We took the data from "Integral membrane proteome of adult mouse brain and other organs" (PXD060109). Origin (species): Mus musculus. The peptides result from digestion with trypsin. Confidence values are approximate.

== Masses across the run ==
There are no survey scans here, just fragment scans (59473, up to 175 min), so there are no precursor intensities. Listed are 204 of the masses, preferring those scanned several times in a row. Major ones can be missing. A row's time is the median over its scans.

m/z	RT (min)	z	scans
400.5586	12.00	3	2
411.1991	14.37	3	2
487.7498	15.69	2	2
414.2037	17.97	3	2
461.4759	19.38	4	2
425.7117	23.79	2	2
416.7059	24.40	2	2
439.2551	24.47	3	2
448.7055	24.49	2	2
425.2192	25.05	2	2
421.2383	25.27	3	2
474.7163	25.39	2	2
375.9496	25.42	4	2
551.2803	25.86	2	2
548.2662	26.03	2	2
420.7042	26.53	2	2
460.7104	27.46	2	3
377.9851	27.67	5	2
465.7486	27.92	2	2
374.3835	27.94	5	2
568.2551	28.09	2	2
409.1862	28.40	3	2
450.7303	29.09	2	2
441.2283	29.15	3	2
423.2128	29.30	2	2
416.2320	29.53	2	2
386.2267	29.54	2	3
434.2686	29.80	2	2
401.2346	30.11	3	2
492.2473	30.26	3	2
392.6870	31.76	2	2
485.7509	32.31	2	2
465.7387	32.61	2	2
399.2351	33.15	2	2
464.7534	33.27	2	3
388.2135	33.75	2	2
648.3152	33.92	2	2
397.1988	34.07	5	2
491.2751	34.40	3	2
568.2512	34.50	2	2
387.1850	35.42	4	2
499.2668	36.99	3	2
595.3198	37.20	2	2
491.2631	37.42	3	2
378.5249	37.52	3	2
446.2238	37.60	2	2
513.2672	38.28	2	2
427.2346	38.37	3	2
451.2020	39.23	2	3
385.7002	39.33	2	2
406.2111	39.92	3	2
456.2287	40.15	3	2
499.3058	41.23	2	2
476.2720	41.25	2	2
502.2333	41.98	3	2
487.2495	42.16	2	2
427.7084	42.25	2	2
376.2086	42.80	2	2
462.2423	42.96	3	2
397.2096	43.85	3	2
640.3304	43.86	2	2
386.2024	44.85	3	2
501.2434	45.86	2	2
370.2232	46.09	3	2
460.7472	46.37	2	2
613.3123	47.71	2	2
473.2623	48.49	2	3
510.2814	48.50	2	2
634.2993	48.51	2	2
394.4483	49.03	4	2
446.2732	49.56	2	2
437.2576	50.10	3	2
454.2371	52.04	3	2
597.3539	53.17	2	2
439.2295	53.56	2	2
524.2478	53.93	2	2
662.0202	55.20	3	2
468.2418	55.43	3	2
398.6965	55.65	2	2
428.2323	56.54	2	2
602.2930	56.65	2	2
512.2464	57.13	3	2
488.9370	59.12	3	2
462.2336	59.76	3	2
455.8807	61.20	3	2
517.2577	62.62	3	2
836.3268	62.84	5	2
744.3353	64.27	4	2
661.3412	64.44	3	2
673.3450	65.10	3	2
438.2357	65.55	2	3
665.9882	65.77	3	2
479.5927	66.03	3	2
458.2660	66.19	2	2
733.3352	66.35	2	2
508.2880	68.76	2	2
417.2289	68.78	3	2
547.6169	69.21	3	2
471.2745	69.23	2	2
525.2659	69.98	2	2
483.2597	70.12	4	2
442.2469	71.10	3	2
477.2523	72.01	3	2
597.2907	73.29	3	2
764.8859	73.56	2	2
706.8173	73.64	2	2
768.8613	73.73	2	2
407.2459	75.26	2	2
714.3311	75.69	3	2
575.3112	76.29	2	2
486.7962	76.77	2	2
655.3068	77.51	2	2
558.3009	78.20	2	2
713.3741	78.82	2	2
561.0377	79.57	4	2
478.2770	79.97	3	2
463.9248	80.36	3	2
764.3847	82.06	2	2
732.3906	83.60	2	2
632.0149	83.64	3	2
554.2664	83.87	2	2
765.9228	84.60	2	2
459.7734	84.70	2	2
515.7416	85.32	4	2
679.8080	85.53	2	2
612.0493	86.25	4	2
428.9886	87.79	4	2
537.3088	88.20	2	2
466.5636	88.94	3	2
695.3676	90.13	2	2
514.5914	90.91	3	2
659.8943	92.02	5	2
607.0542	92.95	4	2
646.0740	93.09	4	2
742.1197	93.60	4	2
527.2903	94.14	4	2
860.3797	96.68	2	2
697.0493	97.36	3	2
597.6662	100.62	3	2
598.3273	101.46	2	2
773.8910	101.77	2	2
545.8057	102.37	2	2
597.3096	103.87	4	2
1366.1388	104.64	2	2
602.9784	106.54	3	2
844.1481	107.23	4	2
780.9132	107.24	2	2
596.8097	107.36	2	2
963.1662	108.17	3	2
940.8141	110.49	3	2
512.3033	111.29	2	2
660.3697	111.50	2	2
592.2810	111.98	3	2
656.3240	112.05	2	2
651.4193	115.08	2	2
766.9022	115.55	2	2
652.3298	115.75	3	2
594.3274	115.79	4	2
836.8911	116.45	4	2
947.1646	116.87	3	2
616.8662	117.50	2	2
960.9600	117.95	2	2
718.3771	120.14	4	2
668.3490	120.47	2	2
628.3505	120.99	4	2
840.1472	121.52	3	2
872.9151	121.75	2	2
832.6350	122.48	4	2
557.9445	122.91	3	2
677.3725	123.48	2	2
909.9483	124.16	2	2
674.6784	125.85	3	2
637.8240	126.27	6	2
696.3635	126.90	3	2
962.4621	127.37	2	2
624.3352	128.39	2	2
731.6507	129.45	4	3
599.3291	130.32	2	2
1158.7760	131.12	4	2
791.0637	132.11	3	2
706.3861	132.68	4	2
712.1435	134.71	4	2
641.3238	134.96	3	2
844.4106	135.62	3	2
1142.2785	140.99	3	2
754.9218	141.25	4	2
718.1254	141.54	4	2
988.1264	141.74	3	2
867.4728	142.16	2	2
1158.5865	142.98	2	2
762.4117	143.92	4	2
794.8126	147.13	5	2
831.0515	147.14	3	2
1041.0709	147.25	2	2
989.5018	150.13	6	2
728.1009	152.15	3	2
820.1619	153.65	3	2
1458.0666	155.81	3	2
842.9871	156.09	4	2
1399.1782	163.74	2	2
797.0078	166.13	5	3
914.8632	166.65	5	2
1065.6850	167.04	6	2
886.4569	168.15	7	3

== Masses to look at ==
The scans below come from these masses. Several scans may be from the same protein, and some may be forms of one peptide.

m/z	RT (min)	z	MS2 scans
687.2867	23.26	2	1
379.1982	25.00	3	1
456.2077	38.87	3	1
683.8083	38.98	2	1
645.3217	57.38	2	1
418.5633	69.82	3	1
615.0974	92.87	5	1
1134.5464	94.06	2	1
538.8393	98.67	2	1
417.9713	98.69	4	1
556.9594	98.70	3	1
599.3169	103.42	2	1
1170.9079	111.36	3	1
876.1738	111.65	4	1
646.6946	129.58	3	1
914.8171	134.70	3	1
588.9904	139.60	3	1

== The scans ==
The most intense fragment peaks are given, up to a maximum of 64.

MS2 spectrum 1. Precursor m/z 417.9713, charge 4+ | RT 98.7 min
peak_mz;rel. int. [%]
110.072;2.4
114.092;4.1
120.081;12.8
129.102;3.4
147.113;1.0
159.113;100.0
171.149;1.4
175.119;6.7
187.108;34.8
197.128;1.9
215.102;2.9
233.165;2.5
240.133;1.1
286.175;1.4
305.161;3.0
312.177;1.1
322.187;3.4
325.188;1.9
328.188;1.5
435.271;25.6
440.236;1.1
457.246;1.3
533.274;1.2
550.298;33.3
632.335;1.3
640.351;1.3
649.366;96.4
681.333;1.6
What each peak is: 110.072 imm. H | 120.081 imm. F | 129.102 y1-18 | 147.113 y1 | 233.165 a2 | 457.246 y3 | 681.333 y5
Rank 1: FIEKEDLLSHFYK - 0.90
Probably mixed in: SVVDLFR (2+, m/z 418.24): 175.119 y1 | 187.108 b2 | 286.175 b3 | 322.187 y2 | 435.271 y3 | 550.298 y4 | 649.366 y5

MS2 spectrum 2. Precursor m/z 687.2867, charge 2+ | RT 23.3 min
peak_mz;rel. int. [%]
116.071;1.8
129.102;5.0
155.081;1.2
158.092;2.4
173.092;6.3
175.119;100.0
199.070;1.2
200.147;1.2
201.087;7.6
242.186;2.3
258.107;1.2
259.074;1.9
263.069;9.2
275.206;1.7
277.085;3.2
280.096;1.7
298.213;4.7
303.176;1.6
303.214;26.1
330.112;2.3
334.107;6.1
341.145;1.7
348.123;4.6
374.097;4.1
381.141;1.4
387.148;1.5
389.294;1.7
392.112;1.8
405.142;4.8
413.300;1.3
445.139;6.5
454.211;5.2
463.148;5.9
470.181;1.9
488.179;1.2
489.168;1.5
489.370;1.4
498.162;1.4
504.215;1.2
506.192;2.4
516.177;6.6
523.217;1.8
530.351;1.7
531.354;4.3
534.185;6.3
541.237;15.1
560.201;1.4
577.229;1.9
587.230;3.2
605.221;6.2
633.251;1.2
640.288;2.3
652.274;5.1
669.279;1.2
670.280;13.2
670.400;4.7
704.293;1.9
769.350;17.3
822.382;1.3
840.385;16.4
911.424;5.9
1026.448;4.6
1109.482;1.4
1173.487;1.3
What each peak is: 158.092 y1-17 | 173.092 a2 | 175.119 y1 | 201.087 b2 | 258.107 int. DAA | 259.074 int. EM(ox)-18 | 263.069 int. M(ox)D | 277.085 int. EM(ox) | 280.096 int. C(triox)K | 303.214 y2 | 330.112 b3-18 | 334.107 int. M(ox)DA | 348.123 b3 | 392.112 int. EM(ox)D | 405.142 int. M(ox)DAA | 445.139 b4-18 | 454.211 y3 | 463.148 b4 | 506.192 a5 | 516.177 b5-18 | 534.185 b5 | 541.237 y4 | 577.229 a6 | 605.221 b6 | 652.274 y5-18 | 670.280 y5 | 704.293 b7 | 769.350 y6 | 822.382 y7-18 | 840.385 y7 | 911.424 y8 | 1026.448 y9 | 1109.482 y10-64 | 1173.487 y10
Rank 1: AEM(ox)DAAVESC(triox)KR - 0.90

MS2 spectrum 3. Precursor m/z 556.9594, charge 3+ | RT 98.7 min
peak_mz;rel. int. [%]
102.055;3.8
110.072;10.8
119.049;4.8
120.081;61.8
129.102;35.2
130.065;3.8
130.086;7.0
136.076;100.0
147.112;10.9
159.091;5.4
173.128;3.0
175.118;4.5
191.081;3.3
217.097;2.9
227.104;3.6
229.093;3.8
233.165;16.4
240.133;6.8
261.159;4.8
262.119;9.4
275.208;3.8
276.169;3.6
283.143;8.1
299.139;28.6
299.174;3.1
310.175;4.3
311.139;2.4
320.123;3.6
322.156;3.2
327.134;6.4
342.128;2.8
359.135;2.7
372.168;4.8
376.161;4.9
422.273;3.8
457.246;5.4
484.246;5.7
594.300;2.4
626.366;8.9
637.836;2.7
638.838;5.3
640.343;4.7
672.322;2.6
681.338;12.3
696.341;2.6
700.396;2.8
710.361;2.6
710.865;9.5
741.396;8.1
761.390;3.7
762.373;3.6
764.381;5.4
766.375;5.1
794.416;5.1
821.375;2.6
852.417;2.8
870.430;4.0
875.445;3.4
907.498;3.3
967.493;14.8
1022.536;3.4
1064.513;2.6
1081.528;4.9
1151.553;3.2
Same neutral mass as scan 1, at another charge and at about the same time. Shared peaks include that scan's y1, y3 and y5.
What each peak is: 102.055 imm. E | 110.072 imm. H | 120.081 imm. F | 129.102 y1-18 | 130.086 y1-17 | 136.076 imm. Y | 147.112 y1 | 233.165 a2 | 261.159 b2 | 283.143 int. FY-28 | 310.175 y2 | 311.139 int. FY | 372.168 int. SHF | 457.246 y3 | 594.300 y4 | 640.343 y10^2+ | 681.338 y5 | 696.341 y11-17^2+ | 761.390 y12^2+ | 762.373 b6 | 794.416 y6 | 875.445 b7 | 907.498 y7 | 1022.536 y8 | 1151.553 y9
Rank 1: FIEKEDLLSHFYK - 0.99

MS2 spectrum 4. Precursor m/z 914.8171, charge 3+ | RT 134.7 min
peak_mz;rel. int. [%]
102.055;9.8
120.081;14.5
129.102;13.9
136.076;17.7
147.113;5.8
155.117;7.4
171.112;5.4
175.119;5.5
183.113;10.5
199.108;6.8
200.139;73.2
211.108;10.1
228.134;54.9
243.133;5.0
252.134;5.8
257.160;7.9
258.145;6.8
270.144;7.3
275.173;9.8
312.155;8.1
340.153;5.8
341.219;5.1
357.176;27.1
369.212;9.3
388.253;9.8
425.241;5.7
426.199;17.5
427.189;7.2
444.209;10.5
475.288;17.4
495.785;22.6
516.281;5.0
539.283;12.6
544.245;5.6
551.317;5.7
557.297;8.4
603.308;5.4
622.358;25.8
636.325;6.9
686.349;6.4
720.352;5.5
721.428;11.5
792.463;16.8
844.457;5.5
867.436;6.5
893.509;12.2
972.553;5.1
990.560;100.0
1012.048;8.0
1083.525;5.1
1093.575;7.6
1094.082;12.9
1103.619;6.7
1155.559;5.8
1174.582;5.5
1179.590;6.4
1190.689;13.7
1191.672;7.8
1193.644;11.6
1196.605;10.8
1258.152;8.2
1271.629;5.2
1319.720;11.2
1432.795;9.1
What each peak is: 102.055 imm. E | 120.081 imm. F | 129.102 y1-18 | 136.076 imm. Y | 147.113 y1 | 171.112 int. AV | 199.108 int. PT | 200.139 a2 | 211.108 b2-17 | 228.134 b2 | 243.133 int. LE | 252.134 int. PTA-18 | 257.160 y2-18 | 258.145 y2-17 | 270.144 int. PTA | 275.173 y2 | 340.153 b3-17 | 357.176 b3 | 369.212 int. PTAV | 388.253 y3 | 426.199 b4-18 | 427.189 b4-17 | 444.209 b4 | 475.288 y4 | 495.785 y9^2+ | 516.281 int. PTAVF | 539.283 b5-18 | 557.297 b5 | 622.358 y5 | 720.352 b6 | 721.428 y6 | 792.463 y7 | 867.436 b7 | 893.509 y8 | 972.553 y9-18 | 990.560 y9 | 1012.048 y18^2+ | 1093.575 y19^2+ | 1094.082 y19^2+ isotope | 1190.689 y11 | 1193.644 y21^2+ | 1258.152 y22^2+ | 1319.720 y12 | 1432.795 y13
Rank 1: NLESLYFSNNKLESLPTAVFSLQK - 0.99

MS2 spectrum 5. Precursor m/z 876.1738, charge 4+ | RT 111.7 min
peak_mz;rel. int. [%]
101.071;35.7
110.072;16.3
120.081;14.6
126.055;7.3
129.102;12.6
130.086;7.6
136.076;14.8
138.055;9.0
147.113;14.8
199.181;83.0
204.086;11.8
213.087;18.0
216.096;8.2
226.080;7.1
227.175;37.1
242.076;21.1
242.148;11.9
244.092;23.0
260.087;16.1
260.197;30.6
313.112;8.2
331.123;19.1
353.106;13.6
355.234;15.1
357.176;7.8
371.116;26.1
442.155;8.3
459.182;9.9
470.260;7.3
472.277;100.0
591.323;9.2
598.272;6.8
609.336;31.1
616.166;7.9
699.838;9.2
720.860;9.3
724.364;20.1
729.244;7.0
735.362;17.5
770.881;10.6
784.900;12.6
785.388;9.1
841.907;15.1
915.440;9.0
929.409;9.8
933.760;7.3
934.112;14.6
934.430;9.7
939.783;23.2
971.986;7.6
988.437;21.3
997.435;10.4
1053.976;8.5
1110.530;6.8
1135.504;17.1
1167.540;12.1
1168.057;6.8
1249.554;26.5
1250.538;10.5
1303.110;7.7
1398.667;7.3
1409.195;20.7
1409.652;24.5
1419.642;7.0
What each peak is: 101.071 imm. Q | 110.072 imm. H | 120.081 imm. F | 129.102 y1-18 | 130.086 y1-17 | 147.113 y1 | 199.181 a2 | 213.087 int. PD | 216.096 int. SGA | 227.175 b2 | 242.076 int. DSG-18 | 242.148 int. LQ | 244.092 int. QD | 260.087 int. DSG | 260.197 y2 | 313.112 int. QDS-18 | 331.123 int. QDS | 355.234 b3 | 357.176 int. LQD | 470.260 b4 | 472.277 y4 | 591.323 y5-18 | 609.336 y5 | 724.364 y6 | 939.783 y25^3+ | 988.437 y8 | 997.435 y17^2+ | 1053.976 y18^2+ | 1110.530 y19^2+ | 1135.504 y9 | 1167.540 y20^2+ | 1249.554 y10 | 1303.110 y23^2+ | 1419.642 y12
Rank 1: LLQDSGAPDGTLNIIHGQHDAVNFIC(triox)DHPDIK - 0.85; or something else - 0.15

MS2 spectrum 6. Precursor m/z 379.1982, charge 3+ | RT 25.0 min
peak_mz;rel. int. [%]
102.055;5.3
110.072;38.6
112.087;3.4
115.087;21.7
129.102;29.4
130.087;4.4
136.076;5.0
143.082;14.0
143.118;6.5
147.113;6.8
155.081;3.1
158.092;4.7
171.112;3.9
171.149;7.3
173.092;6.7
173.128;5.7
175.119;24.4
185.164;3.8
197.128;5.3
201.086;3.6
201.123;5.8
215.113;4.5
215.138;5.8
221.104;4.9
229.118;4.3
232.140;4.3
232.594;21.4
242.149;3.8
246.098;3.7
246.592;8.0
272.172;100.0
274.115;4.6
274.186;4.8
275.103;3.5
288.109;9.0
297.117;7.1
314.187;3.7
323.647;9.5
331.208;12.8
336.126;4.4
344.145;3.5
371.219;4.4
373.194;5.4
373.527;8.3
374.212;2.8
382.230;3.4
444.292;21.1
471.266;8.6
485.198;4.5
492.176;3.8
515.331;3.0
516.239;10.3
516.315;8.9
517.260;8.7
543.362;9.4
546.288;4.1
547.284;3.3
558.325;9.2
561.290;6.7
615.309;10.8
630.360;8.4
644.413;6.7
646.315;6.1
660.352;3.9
What each peak is: 110.072 imm. H | 112.087 imm. R-17 | 158.092 y1-17 | 175.119 y1 | 215.113 y2-17 | 232.140 y2 | 246.592 b4^2+ | 288.109 b5-18^2+ | 297.117 b5^2+ | 314.187 y3-17 | 331.208 y3 | 373.194 prec-18^3+ | 373.527 prec-17^3+ | 382.230 y7-18^2+ | 444.292 y4 | 492.176 b4 | 543.362 y5 | 644.413 y6
Rank 1: HGC(cam)HTVIVGR - 0.99

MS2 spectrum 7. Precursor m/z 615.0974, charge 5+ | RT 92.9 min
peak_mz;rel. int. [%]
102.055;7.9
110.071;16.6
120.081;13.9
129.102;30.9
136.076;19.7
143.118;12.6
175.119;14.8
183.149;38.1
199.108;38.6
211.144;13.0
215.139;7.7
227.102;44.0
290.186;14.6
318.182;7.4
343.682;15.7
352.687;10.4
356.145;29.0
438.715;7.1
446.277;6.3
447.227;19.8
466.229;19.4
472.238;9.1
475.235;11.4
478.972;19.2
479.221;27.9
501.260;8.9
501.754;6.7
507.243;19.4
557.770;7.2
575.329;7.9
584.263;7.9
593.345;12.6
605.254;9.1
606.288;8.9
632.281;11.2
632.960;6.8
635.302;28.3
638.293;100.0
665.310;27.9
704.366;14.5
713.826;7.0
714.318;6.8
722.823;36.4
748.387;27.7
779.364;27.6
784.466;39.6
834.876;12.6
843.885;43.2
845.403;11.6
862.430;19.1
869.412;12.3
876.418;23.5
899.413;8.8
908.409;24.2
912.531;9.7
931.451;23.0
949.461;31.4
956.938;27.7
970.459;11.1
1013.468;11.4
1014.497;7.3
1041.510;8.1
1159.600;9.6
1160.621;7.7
What each peak is: 102.055 imm. E | 110.071 imm. H | 136.076 imm. Y | 175.119 y1 | 183.149 int. PL-28 | 199.108 int. PE-28 | 211.144 int. PL | 227.102 int. PE | 343.682 y6-18^2+ | 352.687 y6^2+ | 356.145 int. PEE | 438.715 y8^2+ | 447.227 y4 | 466.229 b8-18^2+ | 472.238 b4 | 475.235 b8^2+ | 507.243 y9^2+ | 557.770 y10^2+ | 575.329 y5 | 635.302 b5 | 638.293 y17^3+ | 665.310 y12^2+ | 704.366 y6 | 713.826 y13-18^2+ | 714.318 y13-17^2+ | 722.823 y13^2+ | 748.387 b6 | 779.364 y14^2+ | 834.876 y15-18^2+ | 843.885 y15^2+ | 845.403 b7-17 | 862.430 b7 | 876.418 y8 | 899.413 y16-18^2+ | 908.409 y16^2+ | 931.451 b8-18 | 949.461 b8 | 956.938 y17^2+ | 970.459 b17-18^2+ | 1013.468 y9 | 1159.600 b10
Rank 1: KLDDYLNSPLPEEIDTNTHGDEKGSQR - 0.99

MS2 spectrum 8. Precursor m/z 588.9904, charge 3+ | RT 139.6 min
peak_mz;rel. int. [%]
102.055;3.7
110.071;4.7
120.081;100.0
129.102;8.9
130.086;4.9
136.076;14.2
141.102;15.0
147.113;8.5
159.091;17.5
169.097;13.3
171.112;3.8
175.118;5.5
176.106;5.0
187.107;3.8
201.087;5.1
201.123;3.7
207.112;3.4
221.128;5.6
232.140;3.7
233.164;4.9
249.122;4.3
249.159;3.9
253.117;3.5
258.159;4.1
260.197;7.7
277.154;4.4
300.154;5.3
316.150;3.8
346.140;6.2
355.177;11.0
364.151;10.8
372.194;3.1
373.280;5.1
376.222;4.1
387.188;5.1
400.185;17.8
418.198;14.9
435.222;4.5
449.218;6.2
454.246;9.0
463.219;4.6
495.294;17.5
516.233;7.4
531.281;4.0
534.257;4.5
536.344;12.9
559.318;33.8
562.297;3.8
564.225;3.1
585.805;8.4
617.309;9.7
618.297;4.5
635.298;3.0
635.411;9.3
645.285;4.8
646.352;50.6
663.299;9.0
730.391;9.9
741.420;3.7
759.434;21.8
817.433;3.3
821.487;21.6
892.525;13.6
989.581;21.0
What each peak is: 102.055 imm. E | 120.081 imm. F | 129.102 y1-18 | 130.086 y1-17 | 136.076 imm. Y | 141.102 int. PA-28 | 147.113 y1 | 159.091 imm. W | 169.097 int. PA | 171.112 int. VA | 201.087 int. AE | 221.128 a2 | 249.122 b2 | 249.159 int. YL-28 | 260.197 y2 | 277.154 int. YL | 300.154 int. VAE | 316.150 int. TDV | 346.140 b3-18 | 355.177 int. PAW | 364.151 b3 | 373.280 y3 | 376.222 int. VYL | 387.188 int. TDVA | 435.222 a4 | 449.218 int. WVY | 454.246 int. PAWV | 463.219 b4 | 495.294 y8^2+ | 534.257 b5 | 536.344 y4 | 617.309 int. PAWVY | 635.411 y5 | 645.285 b6-18 | 663.299 b6 | 730.391 int. PAWVYL | 821.487 y6 | 892.525 y7 | 989.581 y8
Rank 1: FTDVAEIPAWVYLLK - 0.99

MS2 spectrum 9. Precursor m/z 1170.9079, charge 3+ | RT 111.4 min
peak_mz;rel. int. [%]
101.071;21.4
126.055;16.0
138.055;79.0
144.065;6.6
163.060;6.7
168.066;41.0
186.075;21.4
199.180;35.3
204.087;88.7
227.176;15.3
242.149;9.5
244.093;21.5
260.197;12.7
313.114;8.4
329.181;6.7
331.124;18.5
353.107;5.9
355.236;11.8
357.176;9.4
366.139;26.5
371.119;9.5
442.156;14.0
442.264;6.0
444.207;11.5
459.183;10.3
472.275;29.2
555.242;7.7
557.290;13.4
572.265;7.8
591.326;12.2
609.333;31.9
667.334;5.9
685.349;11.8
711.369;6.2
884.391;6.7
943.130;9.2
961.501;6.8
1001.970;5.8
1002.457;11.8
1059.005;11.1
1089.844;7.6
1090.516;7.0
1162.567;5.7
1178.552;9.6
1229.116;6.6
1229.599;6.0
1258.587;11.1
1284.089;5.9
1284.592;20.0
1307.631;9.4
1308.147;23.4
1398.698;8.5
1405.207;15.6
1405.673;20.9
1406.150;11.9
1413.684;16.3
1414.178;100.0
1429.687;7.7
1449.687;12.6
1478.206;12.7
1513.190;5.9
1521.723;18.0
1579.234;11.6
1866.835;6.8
Compared with scan 5, the neutral mass is about 9.04 Da heavier. The peaks in common include that scan's b2, b3, y2, y4 and y5. Moved by the same mass, divided by the ion's charge: that scan's y10 to 1258.587, y17^2+ to 1001.970, y23^2+ to 1307.631.
What each peak is: 101.071 imm. Q | 199.180 a2 | 227.176 b2 | 260.197 y2 | 313.114 int. QDS-18 | 329.181 int. TLN | 331.124 int. QDS | 355.236 b3 | 357.176 int. LQD | 442.264 int. TLNI | 444.207 int. LQDS | 472.275 y4 | 557.290 b5 | 591.326 y5-18 | 609.333 y5 | 667.334 b7-18 | 685.349 b7 | 884.391 y7 | 1001.970 y17^2+ | 1258.587 y10 | 1307.631 y23^2+ | 1413.684 y25^2+
Rank 1: LLQDSGAPDGTLNIIHGQHDAVNFIC(cam)DHPDIK - 0.90

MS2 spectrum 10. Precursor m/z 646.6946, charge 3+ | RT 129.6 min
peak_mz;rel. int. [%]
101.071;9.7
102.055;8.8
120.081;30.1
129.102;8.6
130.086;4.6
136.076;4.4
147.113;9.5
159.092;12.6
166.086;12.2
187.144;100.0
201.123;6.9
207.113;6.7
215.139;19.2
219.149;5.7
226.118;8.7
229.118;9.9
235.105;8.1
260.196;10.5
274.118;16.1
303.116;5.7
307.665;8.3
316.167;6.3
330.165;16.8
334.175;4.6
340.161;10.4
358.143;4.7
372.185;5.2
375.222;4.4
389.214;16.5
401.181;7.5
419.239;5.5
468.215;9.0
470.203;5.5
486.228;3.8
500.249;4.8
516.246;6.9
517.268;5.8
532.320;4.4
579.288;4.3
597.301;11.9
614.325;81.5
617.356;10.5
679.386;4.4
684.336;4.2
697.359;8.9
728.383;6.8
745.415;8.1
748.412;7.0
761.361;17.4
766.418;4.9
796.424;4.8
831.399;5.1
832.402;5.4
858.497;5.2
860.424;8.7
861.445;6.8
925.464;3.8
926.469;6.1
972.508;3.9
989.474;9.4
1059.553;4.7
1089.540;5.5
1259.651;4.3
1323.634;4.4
What each peak is: 101.071 imm. Q | 102.055 imm. E | 120.081 imm. F | 129.102 y1-18 | 130.086 y1-17 | 147.113 y1 | 260.196 y2 | 375.222 y3 | 419.239 b4 | 532.320 b5 | 617.356 y5 | 679.386 b6 | 728.383 y6-17 | 745.415 y6 | 748.412 b7-18 | 766.418 b7 | 858.497 y7 | 1059.553 y9
Rank 1: IPHAIFSLSNLQELDLK - 0.99
Probably mixed in: TIDWVSFVEVM(ox)PQNQK (3+, m/z 646.32): 215.139 b2 | 330.165 b3 | 389.214 y3 | 516.246 b4 | 517.268 y4 | 614.325 y5 | 761.361 y6 | 860.424 y7 | 989.474 y8

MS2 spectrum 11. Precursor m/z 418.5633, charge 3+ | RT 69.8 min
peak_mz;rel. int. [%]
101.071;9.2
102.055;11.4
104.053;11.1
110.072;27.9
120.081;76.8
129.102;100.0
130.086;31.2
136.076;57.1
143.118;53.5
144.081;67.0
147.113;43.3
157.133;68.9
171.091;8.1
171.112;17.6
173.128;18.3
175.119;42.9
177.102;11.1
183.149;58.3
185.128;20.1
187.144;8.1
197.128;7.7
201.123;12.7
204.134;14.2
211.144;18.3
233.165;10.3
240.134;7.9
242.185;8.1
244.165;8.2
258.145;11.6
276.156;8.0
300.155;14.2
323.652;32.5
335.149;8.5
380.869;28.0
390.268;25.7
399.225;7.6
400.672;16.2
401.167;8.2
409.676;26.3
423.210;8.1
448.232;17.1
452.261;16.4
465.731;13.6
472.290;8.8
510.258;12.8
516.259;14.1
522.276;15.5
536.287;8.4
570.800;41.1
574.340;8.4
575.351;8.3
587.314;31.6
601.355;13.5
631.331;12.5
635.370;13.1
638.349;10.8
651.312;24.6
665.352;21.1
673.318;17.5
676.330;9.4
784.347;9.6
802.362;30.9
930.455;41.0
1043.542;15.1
What each peak is: 102.055 imm. E | 120.081 imm. F | 129.102 y1-18 | 130.086 y1-17 | 136.076 imm. Y | 147.113 y1 | 183.149 a2 | 211.144 b2 | 258.145 y2-18 | 276.156 y2 | 380.869 y9^3+ | 465.731 y7^2+ | 510.258 y4 | 522.276 y8^2+ | 570.800 y9^2+ | 673.318 y5 | 784.347 y6-18 | 802.362 y6 | 930.455 y7 | 1043.542 y8
Rank 1: IPLKEYSFEK - 0.99

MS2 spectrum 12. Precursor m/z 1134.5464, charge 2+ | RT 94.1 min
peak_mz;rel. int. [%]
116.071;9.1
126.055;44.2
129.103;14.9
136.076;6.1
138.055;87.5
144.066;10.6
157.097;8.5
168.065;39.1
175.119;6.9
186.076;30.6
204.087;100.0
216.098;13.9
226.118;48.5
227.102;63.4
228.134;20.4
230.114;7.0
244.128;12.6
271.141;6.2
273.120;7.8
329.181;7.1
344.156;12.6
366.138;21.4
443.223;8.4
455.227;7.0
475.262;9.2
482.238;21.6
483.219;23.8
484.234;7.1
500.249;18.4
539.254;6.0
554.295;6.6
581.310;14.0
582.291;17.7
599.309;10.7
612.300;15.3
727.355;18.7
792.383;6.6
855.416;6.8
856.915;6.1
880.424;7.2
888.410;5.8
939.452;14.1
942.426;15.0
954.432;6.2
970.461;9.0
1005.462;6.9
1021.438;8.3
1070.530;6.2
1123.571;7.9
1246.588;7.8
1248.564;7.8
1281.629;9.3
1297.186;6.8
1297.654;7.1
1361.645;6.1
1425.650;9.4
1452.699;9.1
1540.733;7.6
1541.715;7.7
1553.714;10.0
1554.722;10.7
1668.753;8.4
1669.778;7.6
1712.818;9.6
What each peak is: 116.071 y1 | 129.103 a2 | 136.076 imm. Y | 157.097 b2 | 226.118 y2-18 | 227.102 y2-17 | 228.134 int. GAV | 230.114 int. TGA | 244.128 y2 | 271.141 b3 | 273.120 int. NTG | 329.181 int. TVQ | 344.156 int. NTGA | 482.238 b6-18 | 483.219 b6-17 | 484.234 y5-17 | 500.249 b6 | 581.310 b7-18 | 582.291 b7-17 | 599.309 b7 | 612.300 y6-18 | 727.355 y7 | 888.410 b10-18 | 939.452 y18-18^2+ | 954.432 b19-17^2+ | 1248.564 y11 | 1361.645 y12 | 1540.733 b15 | 1668.753 y15
Rank 1: GVNTGAVGSYIYDKDPEGTVQP with an M+1 precursor - 0.90

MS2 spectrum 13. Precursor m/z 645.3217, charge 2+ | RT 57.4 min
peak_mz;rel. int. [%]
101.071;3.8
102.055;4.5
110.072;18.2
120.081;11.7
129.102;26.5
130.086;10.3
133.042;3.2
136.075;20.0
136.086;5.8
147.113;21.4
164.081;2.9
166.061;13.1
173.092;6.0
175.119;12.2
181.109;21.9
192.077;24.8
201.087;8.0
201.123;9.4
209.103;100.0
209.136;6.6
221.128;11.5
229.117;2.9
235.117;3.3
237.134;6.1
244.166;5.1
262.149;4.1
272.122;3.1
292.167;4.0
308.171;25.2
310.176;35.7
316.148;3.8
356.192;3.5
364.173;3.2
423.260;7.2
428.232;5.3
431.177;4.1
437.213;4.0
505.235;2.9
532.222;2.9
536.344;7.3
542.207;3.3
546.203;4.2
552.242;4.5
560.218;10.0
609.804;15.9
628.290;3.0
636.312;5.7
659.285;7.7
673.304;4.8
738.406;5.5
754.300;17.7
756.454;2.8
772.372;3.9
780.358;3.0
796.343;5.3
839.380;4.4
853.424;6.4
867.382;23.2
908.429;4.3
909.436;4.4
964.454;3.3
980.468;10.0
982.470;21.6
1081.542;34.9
What each peak is: 102.055 imm. E | 110.072 imm. H | 129.102 y1-18 | 130.086 y1-17 | 136.075 imm. Y | 147.113 y1 | 181.109 a2 | 201.123 int. VE-28 | 209.103 b2 | 229.117 int. VE | 237.134 int. HV | 292.167 y2-18 | 308.171 b3 | 310.176 y2 | 316.148 int. SDL | 423.260 y3 | 431.177 int. VEDS | 437.213 b4 | 536.344 y4 | 552.242 b5 | 609.804 y10^2+ | 636.312 prec-18^2+ | 738.406 y6 | 754.300 b7 | 853.424 y7 | 867.382 b8 | 964.454 y8-18 | 980.468 b9 | 982.470 y8 | 1081.542 y9
Rank 1: AHVEDSDLIYK - 0.99

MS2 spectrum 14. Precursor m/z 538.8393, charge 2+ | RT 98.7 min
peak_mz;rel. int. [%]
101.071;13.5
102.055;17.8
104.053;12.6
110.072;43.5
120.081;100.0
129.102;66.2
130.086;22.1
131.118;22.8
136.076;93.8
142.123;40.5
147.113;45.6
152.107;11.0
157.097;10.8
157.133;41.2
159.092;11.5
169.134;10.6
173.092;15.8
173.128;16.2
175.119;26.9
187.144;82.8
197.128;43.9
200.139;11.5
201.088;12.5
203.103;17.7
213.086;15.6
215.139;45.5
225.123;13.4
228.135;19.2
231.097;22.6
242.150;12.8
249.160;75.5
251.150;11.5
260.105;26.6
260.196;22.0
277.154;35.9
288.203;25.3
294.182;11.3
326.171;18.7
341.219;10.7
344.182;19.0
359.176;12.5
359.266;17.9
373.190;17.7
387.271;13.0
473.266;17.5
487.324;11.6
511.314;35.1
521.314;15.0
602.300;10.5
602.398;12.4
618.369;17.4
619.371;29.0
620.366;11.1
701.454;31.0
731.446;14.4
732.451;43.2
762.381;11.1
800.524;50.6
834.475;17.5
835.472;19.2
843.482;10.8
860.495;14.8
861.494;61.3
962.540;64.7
What each peak is: 101.071 imm. Q | 129.102 y1-18 | 130.086 y1-17 | 136.076 imm. Y | 147.113 y1 | 249.160 a2 | 260.196 y2 | 277.154 b2 | 701.454 y6 | 800.524 y7
Rank 1: LYVVQTLIK - 0.99

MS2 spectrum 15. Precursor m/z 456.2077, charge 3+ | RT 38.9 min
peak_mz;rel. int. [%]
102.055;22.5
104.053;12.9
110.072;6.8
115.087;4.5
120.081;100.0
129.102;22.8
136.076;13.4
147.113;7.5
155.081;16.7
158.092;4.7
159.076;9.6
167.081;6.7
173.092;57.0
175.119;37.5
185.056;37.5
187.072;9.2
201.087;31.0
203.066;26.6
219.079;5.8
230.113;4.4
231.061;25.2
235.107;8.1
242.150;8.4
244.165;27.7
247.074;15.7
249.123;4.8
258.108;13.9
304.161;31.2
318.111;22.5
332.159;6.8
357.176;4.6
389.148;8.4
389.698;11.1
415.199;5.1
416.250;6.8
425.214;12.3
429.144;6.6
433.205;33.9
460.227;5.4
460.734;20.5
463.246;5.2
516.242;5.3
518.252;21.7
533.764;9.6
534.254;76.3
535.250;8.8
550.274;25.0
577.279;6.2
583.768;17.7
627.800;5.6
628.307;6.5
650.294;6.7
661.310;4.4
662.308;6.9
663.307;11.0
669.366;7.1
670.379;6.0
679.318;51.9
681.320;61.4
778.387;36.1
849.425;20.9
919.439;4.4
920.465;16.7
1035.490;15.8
What each peak is: 102.055 imm. E | 104.053 imm. M | 158.092 y1-17 | 173.092 a2 | 175.119 y1 | 201.087 b2 | 242.150 int. AAV | 258.108 int. DAA | 318.111 int. MDA | 357.176 int. DAAV | 389.148 int. MDAA | 389.698 y6^2+ | 425.214 y7^2+ | 429.144 b4-18 | 460.734 y8^2+ | 463.246 y3 | 518.252 y9^2+ | 550.274 y4 | 583.768 y10^2+ | 661.310 y5-18 | 679.318 y5 | 778.387 y6 | 849.425 y7 | 920.465 y8 | 1035.490 y9
Rank 1: AEMDAAVESC(cam)KR - 0.99

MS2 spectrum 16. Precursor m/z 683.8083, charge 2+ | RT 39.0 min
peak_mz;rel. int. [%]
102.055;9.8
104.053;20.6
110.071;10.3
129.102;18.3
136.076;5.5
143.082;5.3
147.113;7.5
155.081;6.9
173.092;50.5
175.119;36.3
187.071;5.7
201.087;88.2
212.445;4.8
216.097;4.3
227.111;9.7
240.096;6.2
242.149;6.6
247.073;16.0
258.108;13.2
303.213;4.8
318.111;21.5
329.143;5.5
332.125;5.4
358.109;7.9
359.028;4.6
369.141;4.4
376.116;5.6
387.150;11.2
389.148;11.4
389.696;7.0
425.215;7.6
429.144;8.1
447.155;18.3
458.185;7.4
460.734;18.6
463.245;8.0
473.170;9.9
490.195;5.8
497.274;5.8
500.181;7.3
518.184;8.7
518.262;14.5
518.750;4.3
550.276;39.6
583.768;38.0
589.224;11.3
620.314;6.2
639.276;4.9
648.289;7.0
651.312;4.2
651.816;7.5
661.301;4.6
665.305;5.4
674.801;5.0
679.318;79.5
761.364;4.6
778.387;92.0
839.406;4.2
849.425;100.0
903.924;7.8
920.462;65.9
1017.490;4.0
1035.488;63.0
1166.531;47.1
The same neutral mass as scan 15, at another charge and at about the same time. Shared peaks include that scan's y6, y6^2+, y7, y7^2+, y8, y8^2+, y9 and y10^2+.
What each peak is: 102.055 imm. E | 104.053 imm. M | 143.082 int. AA | 173.092 a2 | 175.119 y1 | 187.071 int. DA | 201.087 b2 | 242.149 int. AAV | 247.073 int. MD | 258.108 int. DAA | 303.213 y2 | 318.111 int. MDA | 332.125 b3 | 358.109 int. EMD-18 | 376.116 int. EMD | 389.148 int. MDAA | 389.696 y6^2+ | 425.215 y7^2+ | 429.144 b4-18 | 447.155 b4 | 460.734 y8^2+ | 463.245 y3 | 500.181 b5-18 | 550.276 y4 | 583.768 y10^2+ | 589.224 b6 | 648.289 y11^2+ | 674.801 prec-18^2+ | 679.318 y5 | 761.364 y6-17 | 778.387 y6 | 849.425 y7 | 920.462 y8 | 1035.488 y9 | 1166.531 y10
Rank 1: AEMDAAVESC(cam)KR - 0.99

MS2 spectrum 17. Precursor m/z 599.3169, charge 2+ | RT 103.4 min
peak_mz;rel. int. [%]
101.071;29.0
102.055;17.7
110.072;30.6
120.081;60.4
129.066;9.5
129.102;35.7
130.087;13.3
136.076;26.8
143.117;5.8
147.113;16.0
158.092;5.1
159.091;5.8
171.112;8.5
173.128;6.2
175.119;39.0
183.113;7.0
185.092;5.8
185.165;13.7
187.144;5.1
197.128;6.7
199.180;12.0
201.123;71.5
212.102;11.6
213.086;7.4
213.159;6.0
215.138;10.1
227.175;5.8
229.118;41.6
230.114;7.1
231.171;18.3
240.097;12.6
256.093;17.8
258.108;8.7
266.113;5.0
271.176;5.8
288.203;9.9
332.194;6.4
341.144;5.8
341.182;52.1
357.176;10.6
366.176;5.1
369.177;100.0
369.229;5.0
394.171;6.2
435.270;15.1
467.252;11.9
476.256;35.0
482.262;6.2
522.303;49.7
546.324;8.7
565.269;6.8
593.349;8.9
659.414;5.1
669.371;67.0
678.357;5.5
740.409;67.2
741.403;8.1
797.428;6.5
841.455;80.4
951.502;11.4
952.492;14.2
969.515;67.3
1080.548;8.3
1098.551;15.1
What each peak is: 101.071 imm. Q | 102.055 imm. E | 120.081 imm. F | 158.092 y1-17 | 175.119 y1 | 201.123 a2 | 212.102 int. QT-18 | 229.118 b2 | 230.114 int. QT | 240.097 int. EQ-18 | 258.108 int. EQ | 271.176 y2-17 | 288.203 y2 | 357.176 b3 | 435.270 y3 | 476.256 y8-18^2+ | 522.303 y4 | 669.371 y5 | 740.409 y6 | 841.455 y7 | 951.502 y8-18 | 952.492 y8-17 | 969.515 y8 | 1080.548 y9-18 | 1098.551 y9
Rank 1: VEQTAFSFLR - 0.99

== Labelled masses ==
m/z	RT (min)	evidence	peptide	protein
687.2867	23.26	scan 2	AEM(ox)DAAVESC(triox)KR	Aldh6a1
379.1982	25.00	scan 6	HGC(cam)HTVIVGR	Decr2
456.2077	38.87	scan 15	AEMDAAVESC(cam)KR	Aldh6a1
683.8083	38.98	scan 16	AEMDAAVESC(cam)KR	Aldh6a1
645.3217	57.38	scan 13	AHVEDSDLIYK	Lrrc8d
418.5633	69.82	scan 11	IPLKEYSFEK	Lrrc8d
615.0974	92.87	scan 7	KLDDYLNSPLPEEIDTNTHGDEKGSQR	Clic5
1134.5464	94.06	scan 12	GVNTGAVGSYIYDKDPEGTVQP with an M+1 precursor	Crip2
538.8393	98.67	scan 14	LYVVQTLIK	Lrrc8d
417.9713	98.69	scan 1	FIEKEDLLSHFYK	Lpgat1
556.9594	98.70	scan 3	FIEKEDLLSHFYK	Lpgat1
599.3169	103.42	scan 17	VEQTAFSFLR	Lrrc8d
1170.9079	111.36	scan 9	LLQDSGAPDGTLNIIHGQHDAVNFIC(cam)DHPDIK	Aldh6a1
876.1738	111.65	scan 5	LLQDSGAPDGTLNIIHGQHDAVNFIC(triox)DHPDIK	Aldh6a1
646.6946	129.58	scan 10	IPHAIFSLSNLQELDLK	Lrrc8d
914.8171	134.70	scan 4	NLESLYFSNNKLESLPTAVFSLQK	Lrrc8d
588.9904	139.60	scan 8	FTDVAEIPAWVYLLK	Lrrc8d

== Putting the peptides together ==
- Scans 2, 5, 9, 15 and 16: 2 peptides of Methylmalonate-semialdehyde/malonate-semialdehyde dehydrogenase [acylating], mitochondrial (Aldh6a1, Q9EQ20). These scans cover residues 77-88 and 224-255 of its 535 residues.
- Scans 4, 8, 10, 11, 13, 14 and 17: 7 peptides of Volume-regulated anion channel subunit LRRC8D (Lrrc8d, Q8BGR2). These scans cover residues 297-316, 391-400, 528-537, 547-561, 651-667 and 708-731 of its 859 residues.